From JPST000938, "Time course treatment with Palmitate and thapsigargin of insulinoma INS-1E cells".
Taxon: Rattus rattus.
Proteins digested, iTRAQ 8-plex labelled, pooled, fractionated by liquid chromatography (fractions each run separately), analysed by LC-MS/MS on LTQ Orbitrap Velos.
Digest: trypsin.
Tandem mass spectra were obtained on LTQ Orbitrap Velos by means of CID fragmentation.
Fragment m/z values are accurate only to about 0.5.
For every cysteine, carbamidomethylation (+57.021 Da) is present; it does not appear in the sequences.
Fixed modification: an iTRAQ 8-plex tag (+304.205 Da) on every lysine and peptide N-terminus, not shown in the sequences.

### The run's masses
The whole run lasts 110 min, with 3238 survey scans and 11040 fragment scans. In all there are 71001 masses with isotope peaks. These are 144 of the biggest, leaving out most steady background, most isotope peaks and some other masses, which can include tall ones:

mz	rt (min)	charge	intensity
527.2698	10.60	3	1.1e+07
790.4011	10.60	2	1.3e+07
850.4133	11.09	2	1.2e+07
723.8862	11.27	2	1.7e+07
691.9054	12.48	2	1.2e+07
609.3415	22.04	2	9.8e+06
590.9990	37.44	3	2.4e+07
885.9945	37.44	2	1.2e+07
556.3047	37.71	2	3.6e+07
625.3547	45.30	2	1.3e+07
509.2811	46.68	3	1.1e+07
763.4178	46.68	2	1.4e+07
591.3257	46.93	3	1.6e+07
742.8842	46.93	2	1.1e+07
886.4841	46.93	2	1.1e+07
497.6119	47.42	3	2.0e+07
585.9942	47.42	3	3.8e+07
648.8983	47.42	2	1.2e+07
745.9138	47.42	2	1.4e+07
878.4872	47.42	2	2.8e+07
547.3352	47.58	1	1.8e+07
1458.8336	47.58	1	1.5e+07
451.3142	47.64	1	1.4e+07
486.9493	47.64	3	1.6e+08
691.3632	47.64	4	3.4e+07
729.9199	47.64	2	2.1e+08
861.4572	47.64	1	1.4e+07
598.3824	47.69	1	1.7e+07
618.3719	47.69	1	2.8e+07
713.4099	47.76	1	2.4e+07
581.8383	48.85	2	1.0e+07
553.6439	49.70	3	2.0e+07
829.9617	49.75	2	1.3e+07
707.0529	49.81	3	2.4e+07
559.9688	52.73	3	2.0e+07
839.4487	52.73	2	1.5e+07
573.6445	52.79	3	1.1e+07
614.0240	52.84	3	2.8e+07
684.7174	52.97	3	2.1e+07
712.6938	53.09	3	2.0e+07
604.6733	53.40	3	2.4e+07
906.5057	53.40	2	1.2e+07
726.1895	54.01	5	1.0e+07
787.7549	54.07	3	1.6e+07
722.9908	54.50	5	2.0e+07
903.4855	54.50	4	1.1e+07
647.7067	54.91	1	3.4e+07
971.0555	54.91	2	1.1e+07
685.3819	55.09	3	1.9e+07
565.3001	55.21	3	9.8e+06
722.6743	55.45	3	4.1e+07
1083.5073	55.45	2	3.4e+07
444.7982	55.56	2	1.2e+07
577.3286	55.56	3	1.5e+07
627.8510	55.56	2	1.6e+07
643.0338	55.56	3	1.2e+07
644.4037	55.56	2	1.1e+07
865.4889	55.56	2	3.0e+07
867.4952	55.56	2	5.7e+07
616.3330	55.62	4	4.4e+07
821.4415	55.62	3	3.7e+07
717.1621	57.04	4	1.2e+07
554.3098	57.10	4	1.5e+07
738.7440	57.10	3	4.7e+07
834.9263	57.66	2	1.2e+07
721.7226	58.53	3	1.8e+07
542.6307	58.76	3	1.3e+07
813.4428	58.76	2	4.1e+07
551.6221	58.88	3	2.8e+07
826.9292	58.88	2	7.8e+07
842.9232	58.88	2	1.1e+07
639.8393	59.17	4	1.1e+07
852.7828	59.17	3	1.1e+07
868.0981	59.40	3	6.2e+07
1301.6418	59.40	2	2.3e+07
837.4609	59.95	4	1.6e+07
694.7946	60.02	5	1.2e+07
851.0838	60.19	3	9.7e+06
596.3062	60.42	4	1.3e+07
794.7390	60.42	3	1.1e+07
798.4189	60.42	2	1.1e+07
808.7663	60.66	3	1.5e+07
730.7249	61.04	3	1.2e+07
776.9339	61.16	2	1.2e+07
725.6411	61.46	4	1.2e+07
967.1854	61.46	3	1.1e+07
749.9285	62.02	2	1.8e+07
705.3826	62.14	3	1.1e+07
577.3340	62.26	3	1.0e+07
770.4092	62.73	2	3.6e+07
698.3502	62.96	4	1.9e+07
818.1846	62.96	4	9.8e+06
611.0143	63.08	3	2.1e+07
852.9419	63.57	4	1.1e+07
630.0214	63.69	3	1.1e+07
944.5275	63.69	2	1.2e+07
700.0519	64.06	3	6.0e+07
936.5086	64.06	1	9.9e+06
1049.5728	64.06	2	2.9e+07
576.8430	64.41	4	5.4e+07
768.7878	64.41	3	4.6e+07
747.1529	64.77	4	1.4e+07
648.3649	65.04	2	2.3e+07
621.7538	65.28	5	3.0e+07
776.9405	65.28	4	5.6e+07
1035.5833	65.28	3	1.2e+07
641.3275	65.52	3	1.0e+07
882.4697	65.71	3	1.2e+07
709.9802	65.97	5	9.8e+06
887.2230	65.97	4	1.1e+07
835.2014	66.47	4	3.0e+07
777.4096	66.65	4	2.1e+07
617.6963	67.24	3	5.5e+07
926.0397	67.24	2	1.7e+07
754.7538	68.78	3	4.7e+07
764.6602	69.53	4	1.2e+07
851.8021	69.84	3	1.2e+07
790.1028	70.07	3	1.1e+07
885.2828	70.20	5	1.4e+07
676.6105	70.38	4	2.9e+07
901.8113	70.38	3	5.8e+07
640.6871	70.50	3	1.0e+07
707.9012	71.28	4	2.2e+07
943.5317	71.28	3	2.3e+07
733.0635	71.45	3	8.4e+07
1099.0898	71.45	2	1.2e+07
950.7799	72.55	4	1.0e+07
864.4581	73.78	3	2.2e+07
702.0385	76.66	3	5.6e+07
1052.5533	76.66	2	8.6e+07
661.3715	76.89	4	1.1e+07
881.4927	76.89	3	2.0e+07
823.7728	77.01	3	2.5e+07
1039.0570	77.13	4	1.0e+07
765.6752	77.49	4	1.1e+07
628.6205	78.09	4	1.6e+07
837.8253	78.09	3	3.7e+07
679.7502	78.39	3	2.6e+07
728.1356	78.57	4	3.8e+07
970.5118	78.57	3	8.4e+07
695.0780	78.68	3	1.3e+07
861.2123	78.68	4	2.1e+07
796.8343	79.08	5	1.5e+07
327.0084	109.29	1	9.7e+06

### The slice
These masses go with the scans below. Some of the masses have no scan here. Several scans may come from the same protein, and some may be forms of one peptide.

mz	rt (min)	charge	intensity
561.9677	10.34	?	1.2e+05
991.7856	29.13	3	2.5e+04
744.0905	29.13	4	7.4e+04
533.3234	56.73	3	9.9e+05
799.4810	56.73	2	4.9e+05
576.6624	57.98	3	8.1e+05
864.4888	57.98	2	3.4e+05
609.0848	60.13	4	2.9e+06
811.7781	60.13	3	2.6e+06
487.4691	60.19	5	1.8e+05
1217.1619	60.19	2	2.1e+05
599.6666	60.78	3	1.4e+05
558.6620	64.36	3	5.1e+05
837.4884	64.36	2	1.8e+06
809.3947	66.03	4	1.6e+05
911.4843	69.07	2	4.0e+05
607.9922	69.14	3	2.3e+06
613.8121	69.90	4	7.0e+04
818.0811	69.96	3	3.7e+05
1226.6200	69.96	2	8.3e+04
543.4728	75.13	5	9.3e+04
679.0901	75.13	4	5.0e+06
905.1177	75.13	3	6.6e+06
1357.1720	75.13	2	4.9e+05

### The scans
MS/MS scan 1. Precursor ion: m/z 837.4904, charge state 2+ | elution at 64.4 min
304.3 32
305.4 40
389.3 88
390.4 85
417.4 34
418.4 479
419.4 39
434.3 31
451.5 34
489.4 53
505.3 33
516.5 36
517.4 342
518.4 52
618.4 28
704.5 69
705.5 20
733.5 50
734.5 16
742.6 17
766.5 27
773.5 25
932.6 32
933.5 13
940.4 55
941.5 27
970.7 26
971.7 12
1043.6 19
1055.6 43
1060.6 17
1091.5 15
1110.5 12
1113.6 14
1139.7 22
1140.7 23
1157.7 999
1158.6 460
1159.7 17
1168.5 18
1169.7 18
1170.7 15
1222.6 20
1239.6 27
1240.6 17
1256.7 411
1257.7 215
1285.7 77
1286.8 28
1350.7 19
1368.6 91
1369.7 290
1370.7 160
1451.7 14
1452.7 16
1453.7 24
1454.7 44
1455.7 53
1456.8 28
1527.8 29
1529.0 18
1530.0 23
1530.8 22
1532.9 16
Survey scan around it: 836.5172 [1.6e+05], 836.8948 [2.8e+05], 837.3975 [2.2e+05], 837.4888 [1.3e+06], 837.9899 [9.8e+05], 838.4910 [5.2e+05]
Candidates:
  IVPQVETVDTLR (high)
Fragment ions:
y3: 389.3
y7^2: 417.4
b1: 418.4
b1 isotope: 419.4
a2: 489.4
b2: 517.4
b2 isotope: 518.4
y6: 704.5
y6 isotope: 705.5
y8: 932.6
y8 isotope: 933.5
b6: 970.7
b6 isotope: 971.7
y10-H2O: 1139.7
y10-NH3: 1140.7
y10: 1157.7
y10 isotope: 1158.6
y11: 1256.7
y11 isotope: 1257.7
b9: 1285.7
b9 isotope: 1286.8
b10-NH3: 1369.7
b10-NH3 isotope: 1370.7

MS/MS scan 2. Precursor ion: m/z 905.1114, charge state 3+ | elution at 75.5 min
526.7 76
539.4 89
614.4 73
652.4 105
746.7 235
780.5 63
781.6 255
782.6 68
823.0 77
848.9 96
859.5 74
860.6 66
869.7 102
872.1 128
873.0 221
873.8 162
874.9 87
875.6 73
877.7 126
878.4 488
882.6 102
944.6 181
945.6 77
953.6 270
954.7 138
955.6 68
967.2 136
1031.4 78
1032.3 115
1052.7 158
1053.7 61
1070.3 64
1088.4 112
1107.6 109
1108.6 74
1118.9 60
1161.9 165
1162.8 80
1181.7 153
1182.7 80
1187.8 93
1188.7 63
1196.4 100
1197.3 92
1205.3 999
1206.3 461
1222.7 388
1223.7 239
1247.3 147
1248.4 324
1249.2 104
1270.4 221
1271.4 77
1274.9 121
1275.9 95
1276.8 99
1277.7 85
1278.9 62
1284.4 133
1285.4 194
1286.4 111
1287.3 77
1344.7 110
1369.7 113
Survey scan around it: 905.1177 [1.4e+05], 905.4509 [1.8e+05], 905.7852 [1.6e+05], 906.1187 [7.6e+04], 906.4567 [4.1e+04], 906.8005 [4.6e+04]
Candidates:
  SFLEYYDFYEVACKDR (fairly high)
Fragment ions:
b2: 539.4
b3: 652.4
y9^2: 746.7
b4: 781.6
b4 isotope: 782.6
b11-H2O^2: 872.1
y4: 882.6
b5: 944.6
b5 isotope: 945.6
y5: 953.6
y5 isotope: 954.7
y12^2: 967.2
y6: 1052.7
y6 isotope: 1053.7
y14^2: 1088.4
b6: 1107.6
b6 isotope: 1108.6
y15^2: 1161.9
y7: 1181.7
y7 isotope: 1182.7
b7: 1222.7
b7 isotope: 1223.7
b15^2: 1270.4
y8: 1344.7
b8: 1369.7

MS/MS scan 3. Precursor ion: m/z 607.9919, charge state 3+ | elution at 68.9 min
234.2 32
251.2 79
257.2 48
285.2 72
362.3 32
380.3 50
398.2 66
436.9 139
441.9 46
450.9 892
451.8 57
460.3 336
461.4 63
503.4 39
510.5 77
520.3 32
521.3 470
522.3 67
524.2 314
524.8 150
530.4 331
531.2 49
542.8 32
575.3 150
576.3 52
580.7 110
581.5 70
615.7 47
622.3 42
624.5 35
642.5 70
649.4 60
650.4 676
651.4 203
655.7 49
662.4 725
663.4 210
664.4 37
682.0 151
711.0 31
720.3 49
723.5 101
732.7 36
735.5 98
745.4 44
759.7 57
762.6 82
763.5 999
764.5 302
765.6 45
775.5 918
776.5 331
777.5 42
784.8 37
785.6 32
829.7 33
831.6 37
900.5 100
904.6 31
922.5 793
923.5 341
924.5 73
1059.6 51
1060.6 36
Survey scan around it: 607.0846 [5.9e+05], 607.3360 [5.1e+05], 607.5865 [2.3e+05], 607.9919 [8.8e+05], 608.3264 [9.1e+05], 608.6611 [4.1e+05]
Candidates:
  TDEIHFLSDTLAR (high)
Fragment ions:
b5^2: 450.9
y4: 460.3
y4 isotope: 461.4
b2: 521.3
b2 isotope: 522.3
b6^2: 524.2
y9^2: 530.4
y5: 575.3
y5 isotope: 576.3
b7^2: 580.7
a3: 622.3
b8^2: 624.5
b3: 650.4
y6: 662.4
y6 isotope: 663.4
b9^2: 682.0
b10-H2O^2: 723.5
a4: 735.5
b4-H2O: 745.4
b4: 763.5
b4 isotope: 764.5
y7: 775.5
y7 isotope: 776.5
b5: 900.5
y8: 922.5
y8 isotope: 923.5
y9: 1059.6
y9 isotope: 1060.6

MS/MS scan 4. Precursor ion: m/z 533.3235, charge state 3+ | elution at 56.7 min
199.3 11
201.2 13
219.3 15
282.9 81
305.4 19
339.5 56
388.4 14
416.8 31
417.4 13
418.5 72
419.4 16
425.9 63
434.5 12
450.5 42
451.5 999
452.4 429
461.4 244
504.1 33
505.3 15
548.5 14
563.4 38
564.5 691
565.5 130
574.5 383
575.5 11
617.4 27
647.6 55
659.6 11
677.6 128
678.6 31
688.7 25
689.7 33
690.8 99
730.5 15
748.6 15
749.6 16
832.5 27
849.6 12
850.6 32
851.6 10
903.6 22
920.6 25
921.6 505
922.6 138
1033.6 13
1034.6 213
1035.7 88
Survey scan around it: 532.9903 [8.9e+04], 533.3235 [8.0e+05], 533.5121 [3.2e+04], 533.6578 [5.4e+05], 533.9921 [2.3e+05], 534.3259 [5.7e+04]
Candidates:
  ISEDTAILK (high)
Fragment ions:
y2^2: 282.9
y3^2: 339.5
b1: 418.5
b1 isotope: 419.4
y1: 451.5
b6^2: 461.4
y2: 564.5
y2 isotope: 565.5
b8^2: 574.5
y3: 677.6
y3 isotope: 678.6
y4: 748.6
b5-H2O: 832.5
b5: 850.6
b5 isotope: 851.6
b6-H2O: 903.6
b6: 921.6
b6 isotope: 922.6
b7: 1034.6
b7 isotope: 1035.7

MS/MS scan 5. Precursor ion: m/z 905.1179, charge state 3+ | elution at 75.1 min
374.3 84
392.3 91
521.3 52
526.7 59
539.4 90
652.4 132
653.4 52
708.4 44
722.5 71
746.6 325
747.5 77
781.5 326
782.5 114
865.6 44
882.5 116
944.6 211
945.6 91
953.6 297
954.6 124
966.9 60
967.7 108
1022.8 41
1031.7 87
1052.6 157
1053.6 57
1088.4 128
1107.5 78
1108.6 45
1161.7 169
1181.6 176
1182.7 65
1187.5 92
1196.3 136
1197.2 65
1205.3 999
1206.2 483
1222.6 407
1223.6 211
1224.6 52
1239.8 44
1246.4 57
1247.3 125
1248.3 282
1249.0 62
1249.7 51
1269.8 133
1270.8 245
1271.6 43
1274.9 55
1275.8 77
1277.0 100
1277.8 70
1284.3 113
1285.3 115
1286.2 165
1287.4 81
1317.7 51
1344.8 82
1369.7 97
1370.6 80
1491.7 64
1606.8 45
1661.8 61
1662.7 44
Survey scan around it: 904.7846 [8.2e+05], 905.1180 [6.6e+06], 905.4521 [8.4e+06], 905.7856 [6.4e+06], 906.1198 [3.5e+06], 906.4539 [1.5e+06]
Same precursor as scan 2 and at about the same time. The peaks in common include scan 2's y5, y6, y7, y8, y9^2, y12^2, y14^2 and y15^2.
Candidates:
  SFLEYYDFYEVACKDR (high)
Fragment ions:
b1: 392.3
b2-H2O: 521.3
b2: 539.4
b3: 652.4
b3 isotope: 653.4
y3: 722.5
y9^2: 746.6
b4: 781.5
b4 isotope: 782.5
y4-NH3: 865.6
y4: 882.5
b5: 944.6
b5 isotope: 945.6
y5: 953.6
y5 isotope: 954.6
y12^2: 966.9
y13^2: 1031.7
y6: 1052.6
y6 isotope: 1053.6
y14^2: 1088.4
y15^2: 1161.7
y7: 1181.6
y7 isotope: 1182.7
b7: 1222.6
b7 isotope: 1223.6
y8: 1344.8
b8: 1369.7
b8 isotope: 1370.6
y9: 1491.7
y10: 1606.8
b10: 1661.8
b10 isotope: 1662.7

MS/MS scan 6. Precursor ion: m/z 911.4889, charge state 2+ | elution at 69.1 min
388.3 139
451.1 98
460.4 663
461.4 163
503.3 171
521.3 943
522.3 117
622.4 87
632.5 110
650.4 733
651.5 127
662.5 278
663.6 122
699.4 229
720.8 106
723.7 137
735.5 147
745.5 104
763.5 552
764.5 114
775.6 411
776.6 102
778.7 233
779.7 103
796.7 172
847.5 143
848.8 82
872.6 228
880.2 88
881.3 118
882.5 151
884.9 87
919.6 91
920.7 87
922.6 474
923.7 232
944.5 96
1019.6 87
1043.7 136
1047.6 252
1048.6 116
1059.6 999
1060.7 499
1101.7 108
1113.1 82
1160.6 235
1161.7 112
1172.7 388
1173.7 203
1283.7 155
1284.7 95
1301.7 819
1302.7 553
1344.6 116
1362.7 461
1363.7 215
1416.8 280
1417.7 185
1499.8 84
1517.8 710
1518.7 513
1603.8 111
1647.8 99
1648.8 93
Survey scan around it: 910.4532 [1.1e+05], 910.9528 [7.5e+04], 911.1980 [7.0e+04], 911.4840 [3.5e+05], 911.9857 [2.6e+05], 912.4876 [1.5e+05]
The same neutral mass as scan 3, at another charge and at about the same time. Recurring here: that scan's b2, b3, b4, y4, y6, y7, y8 and y9.
Candidates:
  TDEIHFLSDTLAR (high)
Fragment ions:
y7^2: 388.3
y4: 460.4
y4 isotope: 461.4
b2-H2O: 503.3
b2: 521.3
b2 isotope: 522.3
a3: 622.4
b3-H2O: 632.5
b3: 650.4
b3 isotope: 651.5
y6: 662.5
y6 isotope: 663.6
a4: 735.5
b4-H2O: 745.5
b4: 763.5
b4 isotope: 764.5
y7: 775.6
y7 isotope: 776.6
a5: 872.6
b5-H2O: 882.5
y8: 922.6
y8 isotope: 923.7
a6: 1019.6
b6: 1047.6
b6 isotope: 1048.6
y9: 1059.6
y9 isotope: 1060.7
b7: 1160.6
b7 isotope: 1161.7
y10: 1172.7
y10 isotope: 1173.7
y11-H2O: 1283.7
y11: 1301.7
y11 isotope: 1302.7
b9: 1362.7
b9 isotope: 1363.7
y12: 1416.8
y12 isotope: 1417.7

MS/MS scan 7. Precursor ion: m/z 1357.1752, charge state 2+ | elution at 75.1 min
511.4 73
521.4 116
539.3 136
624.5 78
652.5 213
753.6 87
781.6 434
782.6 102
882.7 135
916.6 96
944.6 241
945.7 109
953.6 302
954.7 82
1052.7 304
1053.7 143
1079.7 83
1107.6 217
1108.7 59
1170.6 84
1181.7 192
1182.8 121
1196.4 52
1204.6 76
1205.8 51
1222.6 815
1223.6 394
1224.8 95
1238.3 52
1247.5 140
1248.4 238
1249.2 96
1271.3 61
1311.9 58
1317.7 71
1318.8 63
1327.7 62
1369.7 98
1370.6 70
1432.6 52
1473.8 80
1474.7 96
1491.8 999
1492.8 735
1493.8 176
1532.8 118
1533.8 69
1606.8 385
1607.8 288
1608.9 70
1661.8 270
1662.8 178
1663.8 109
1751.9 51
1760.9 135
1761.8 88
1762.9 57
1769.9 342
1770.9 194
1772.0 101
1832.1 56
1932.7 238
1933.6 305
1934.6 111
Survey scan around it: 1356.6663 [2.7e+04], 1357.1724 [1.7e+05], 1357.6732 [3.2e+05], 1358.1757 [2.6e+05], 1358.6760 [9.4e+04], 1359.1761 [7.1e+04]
Same neutral mass as scan 5, at another charge and at about the same time. Recurring here: that scan's b8, b10, y4, y5, y6, y7, y9 and y10.
Candidates:
  SFLEYYDFYEVACKDR (high)
Fragment ions:
a2: 511.4
b2-H2O: 521.4
b2: 539.3
a3: 624.5
b3: 652.5
a4: 753.6
b4: 781.6
b4 isotope: 782.6
y4: 882.7
a5: 916.6
b5: 944.6
b5 isotope: 945.7
y5: 953.6
y5 isotope: 954.7
y6: 1052.7
y6 isotope: 1053.7
a6: 1079.7
b6: 1107.6
b6 isotope: 1108.7
y7: 1181.7
y7 isotope: 1182.8
b7-H2O: 1204.6
b7-H2O isotope: 1205.8
b7: 1222.6
b7 isotope: 1223.6
y8-NH3: 1327.7
b8: 1369.7
b8 isotope: 1370.6
y9-H2O: 1473.8
y9-NH3: 1474.7
y9: 1491.8
y9 isotope: 1492.8
b9: 1532.8
b9 isotope: 1533.8
y10: 1606.8
y10 isotope: 1607.8
b10: 1661.8
b10 isotope: 1662.8
y11-H2O: 1751.9
b11: 1760.9
b11 isotope: 1761.8
y11: 1769.9
y11 isotope: 1770.9

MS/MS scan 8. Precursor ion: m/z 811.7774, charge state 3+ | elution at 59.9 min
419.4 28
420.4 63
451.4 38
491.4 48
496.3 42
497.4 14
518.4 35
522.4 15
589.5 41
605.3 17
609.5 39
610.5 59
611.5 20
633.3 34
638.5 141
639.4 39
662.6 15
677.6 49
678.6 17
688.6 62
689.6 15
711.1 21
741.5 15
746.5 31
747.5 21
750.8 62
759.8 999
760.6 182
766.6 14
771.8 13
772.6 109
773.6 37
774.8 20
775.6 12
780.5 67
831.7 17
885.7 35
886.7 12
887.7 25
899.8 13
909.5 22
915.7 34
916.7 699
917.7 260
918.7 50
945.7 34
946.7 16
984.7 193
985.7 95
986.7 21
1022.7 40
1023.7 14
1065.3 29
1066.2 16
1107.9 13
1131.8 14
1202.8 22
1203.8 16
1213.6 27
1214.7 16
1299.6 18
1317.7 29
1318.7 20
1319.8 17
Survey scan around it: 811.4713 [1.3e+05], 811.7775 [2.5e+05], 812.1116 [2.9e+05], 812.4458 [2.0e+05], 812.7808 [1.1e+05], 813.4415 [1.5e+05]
Candidates:
  NVAVLDPPDADHLYSAK (high)
Fragment ions:
b1: 419.4
y1: 451.4
b2: 518.4
b3: 589.5
y3: 609.5
b4: 688.6
b4 isotope: 689.6
y10^2: 711.1
y11^2: 759.8
y4: 772.6
y5: 885.7
y5 isotope: 886.7
b6: 916.7
b6 isotope: 917.7
y6: 1022.7
y6 isotope: 1023.7

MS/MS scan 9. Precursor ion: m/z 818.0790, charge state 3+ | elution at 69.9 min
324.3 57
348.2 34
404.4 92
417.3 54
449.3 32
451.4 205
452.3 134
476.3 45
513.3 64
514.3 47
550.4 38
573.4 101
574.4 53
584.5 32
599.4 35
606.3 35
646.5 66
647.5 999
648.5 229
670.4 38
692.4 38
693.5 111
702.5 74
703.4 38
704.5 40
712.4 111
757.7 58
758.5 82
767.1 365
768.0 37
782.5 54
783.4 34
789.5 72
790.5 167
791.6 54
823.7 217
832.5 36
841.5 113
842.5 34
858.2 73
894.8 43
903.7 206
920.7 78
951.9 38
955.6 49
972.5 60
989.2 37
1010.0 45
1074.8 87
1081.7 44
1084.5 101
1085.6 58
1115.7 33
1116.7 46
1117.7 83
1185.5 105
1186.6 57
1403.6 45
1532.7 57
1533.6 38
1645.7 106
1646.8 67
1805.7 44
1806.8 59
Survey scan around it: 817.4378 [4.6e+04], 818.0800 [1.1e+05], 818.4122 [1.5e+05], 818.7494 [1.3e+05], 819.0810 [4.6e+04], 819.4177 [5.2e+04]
Candidates:
  M[Oxidation]FLENETW[Dioxidation]ELCPVK (fairly high)
Fragment ions:
y3^2: 324.3
y4^2: 404.4
y1: 451.4
y2: 550.4
b7-H2O^2: 584.5
b2: 599.4
y3: 647.5
y3 isotope: 648.5
b8-H2O^2: 693.5
b8^2: 702.5
b3: 712.4
b9^2: 767.1
y4-H2O: 789.5
y4-NH3: 790.5
y4-NH3 isotope: 791.6
b10^2: 823.7
b4: 841.5
b4 isotope: 842.5
b11^2: 903.7
y5: 920.7
b12^2: 951.9
b5: 955.6
b6: 1084.5
b6 isotope: 1085.6
b7: 1185.5
b7 isotope: 1186.6
b8: 1403.6
b9: 1532.7
b9 isotope: 1533.6
b10: 1645.7
b10 isotope: 1646.8
b11: 1805.7
b11 isotope: 1806.8

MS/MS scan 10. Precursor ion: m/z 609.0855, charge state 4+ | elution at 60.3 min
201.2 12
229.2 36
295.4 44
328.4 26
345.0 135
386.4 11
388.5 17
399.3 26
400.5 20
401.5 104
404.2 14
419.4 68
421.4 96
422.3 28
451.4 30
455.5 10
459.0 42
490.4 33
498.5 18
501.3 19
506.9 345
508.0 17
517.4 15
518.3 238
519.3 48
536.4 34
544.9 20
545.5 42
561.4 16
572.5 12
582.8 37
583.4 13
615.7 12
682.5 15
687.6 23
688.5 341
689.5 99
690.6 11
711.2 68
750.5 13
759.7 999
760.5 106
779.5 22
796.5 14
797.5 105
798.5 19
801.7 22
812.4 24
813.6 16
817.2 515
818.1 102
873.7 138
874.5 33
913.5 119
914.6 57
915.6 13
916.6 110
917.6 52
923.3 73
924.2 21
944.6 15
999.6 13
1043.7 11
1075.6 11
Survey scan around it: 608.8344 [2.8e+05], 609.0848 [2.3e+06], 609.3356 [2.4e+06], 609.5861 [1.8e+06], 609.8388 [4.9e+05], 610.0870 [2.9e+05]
The same neutral mass as scan 8, in a different charge state and at about the same time. The peaks in common include scan 8's b1, b2, b4, b6, y1, y10^2 and y11^2.
Candidates:
  NVAVLDPPDADHLYSAK (high)
Fragment ions:
b4^2: 345.0
b5^2: 401.5
b1: 419.4
y1: 451.4
a2: 490.4
y11^3: 506.9
b2: 518.3
b2 isotope: 519.3
y13^3: 582.8
b4: 688.5
b4 isotope: 689.5
y10^2: 711.2
y11^2: 759.7
b5: 801.7
y12^2: 817.2
y13^2: 873.7
b6: 916.6
b6 isotope: 917.6
y14^2: 923.3

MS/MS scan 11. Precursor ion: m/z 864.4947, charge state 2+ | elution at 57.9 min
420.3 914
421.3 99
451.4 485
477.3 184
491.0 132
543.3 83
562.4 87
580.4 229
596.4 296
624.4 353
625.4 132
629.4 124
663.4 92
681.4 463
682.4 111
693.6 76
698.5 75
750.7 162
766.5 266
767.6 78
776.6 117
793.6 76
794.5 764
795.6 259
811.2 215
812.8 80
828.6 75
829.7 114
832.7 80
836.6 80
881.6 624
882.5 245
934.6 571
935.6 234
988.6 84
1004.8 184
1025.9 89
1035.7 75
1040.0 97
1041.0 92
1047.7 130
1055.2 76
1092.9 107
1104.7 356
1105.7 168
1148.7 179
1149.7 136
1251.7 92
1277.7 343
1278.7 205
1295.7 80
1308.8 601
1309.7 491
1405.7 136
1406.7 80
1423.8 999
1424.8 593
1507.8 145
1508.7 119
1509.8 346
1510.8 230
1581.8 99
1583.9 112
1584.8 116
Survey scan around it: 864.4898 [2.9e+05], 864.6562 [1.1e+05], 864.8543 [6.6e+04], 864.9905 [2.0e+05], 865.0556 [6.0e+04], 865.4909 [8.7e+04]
Candidates:
  DGFGLSPGIEK (high)
Fragment ions:
b1: 420.3
b1 isotope: 421.3
y1: 451.4
b2: 477.3
y2-H2O: 562.4
y2: 580.4
a3: 596.4
b3: 624.4
b3 isotope: 625.4
b4-H2O: 663.4
b4: 681.4
b4 isotope: 682.4
y3: 693.6
b5-H2O: 776.6
b5: 794.5
b5 isotope: 795.6
b6: 881.6
b6 isotope: 882.5
y6: 934.6
y6 isotope: 935.6
b8: 1035.7
y7: 1047.7
y8: 1104.7
y8 isotope: 1105.7
b9: 1148.7
b9 isotope: 1149.7
y9: 1251.7
b10: 1277.7
b10 isotope: 1278.7
y10: 1308.8
y10 isotope: 1309.7

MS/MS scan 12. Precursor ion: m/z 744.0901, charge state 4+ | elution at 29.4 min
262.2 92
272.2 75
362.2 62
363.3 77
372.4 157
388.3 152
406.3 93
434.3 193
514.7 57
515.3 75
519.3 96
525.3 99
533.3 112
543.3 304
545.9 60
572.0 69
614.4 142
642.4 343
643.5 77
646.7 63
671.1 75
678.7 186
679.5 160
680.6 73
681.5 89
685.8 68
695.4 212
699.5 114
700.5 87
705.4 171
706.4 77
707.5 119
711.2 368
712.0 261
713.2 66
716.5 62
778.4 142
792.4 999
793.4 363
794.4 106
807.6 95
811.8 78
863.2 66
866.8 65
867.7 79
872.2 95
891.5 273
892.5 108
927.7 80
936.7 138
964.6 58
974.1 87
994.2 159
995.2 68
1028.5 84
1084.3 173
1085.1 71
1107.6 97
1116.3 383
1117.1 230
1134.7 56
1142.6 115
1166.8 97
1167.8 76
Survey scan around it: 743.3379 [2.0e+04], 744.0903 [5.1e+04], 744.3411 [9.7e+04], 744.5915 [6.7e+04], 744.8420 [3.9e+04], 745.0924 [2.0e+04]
Candidates:
  THVTPM[Oxidation]DEEENEVNHVSGEQESR (high)
Fragment ions:
y2: 262.2
b2^2: 272.2
b4^2: 372.4
b1: 406.3
y9^2: 514.7
a2: 515.3
y4: 519.3
b2-H2O: 525.3
b2: 543.3
y10^2: 572.0
a3: 614.4
b3: 642.4
b3 isotope: 643.5
y12^2: 685.8
b15^3: 695.4
y6: 705.4
y6 isotope: 706.4
y20^3: 778.4
y7: 792.4
y7 isotope: 793.4
y14^2: 807.6
b12^2: 866.8
y15^2: 872.2
y8: 891.5
y8 isotope: 892.5
y16^2: 936.7
b14-H2O^2: 964.6
y17^2: 994.2
y9: 1028.5
y19^2: 1116.3
y10: 1142.6
y20^2: 1166.8

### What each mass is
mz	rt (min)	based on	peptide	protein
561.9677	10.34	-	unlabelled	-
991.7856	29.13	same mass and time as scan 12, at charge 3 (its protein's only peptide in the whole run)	THVTPM[Oxidation]DEEENEVNHVSGEQESR	Wdr48 (rests on one peptide)
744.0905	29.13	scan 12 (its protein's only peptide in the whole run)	THVTPM[Oxidation]DEEENEVNHVSGEQESR	Wdr48 (rests on one peptide)
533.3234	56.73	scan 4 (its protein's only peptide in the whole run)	ISEDTAILK	KIAA0319 like (A0A8I6APE1) (rests on one peptide)
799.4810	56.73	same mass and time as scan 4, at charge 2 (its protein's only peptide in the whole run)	ISEDTAILK	KIAA0319 like (A0A8I6APE1) (rests on one peptide)
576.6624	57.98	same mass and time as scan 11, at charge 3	DGFGLSPGIEK	Akap9
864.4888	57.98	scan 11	DGFGLSPGIEK	Akap9
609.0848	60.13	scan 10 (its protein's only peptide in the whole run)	NVAVLDPPDADHLYSAK	Ccar1 (rests on one peptide)
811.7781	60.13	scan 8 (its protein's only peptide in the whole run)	NVAVLDPPDADHLYSAK	Ccar1 (rests on one peptide)
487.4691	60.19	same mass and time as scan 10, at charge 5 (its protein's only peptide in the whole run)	NVAVLDPPDADHLYSAK	Ccar1 (rests on one peptide)
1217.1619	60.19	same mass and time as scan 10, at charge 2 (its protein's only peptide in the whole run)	NVAVLDPPDADHLYSAK	Ccar1 (rests on one peptide)
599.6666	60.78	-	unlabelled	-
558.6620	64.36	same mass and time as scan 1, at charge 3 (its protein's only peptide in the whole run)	IVPQVETVDTLR	Map3k4 (rests on one peptide)
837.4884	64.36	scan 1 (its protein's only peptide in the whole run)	IVPQVETVDTLR	Map3k4 (rests on one peptide)
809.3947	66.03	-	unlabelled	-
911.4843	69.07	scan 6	TDEIHFLSDTLAR	Akap9
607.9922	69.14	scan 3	TDEIHFLSDTLAR	Akap9
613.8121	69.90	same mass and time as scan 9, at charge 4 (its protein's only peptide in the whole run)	M[Oxidation]FLENETW[Dioxidation]ELCPVK	Vps50 (rests on one peptide)
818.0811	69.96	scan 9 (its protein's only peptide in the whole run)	M[Oxidation]FLENETW[Dioxidation]ELCPVK	Vps50 (rests on one peptide)
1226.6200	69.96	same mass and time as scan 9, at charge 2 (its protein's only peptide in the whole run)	M[Oxidation]FLENETW[Dioxidation]ELCPVK	Vps50 (rests on one peptide)
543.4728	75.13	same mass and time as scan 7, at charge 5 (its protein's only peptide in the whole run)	SFLEYYDFYEVACKDR	Ube2z (rests on one peptide)
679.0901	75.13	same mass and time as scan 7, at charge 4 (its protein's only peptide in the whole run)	SFLEYYDFYEVACKDR	Ube2z (rests on one peptide)
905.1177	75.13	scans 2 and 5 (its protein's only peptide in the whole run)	SFLEYYDFYEVACKDR	Ube2z (rests on one peptide)
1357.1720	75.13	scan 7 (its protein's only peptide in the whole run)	SFLEYYDFYEVACKDR	Ube2z (rests on one peptide)

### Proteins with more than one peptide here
- Scans 3, 6 and 11: 2 peptides of A-kinase anchoring protein 9 (Akap9, A0A0G2K548, Rattus norvegicus). These scans cover residues 3143-3155 and 3740-3750 of its 3847 residues.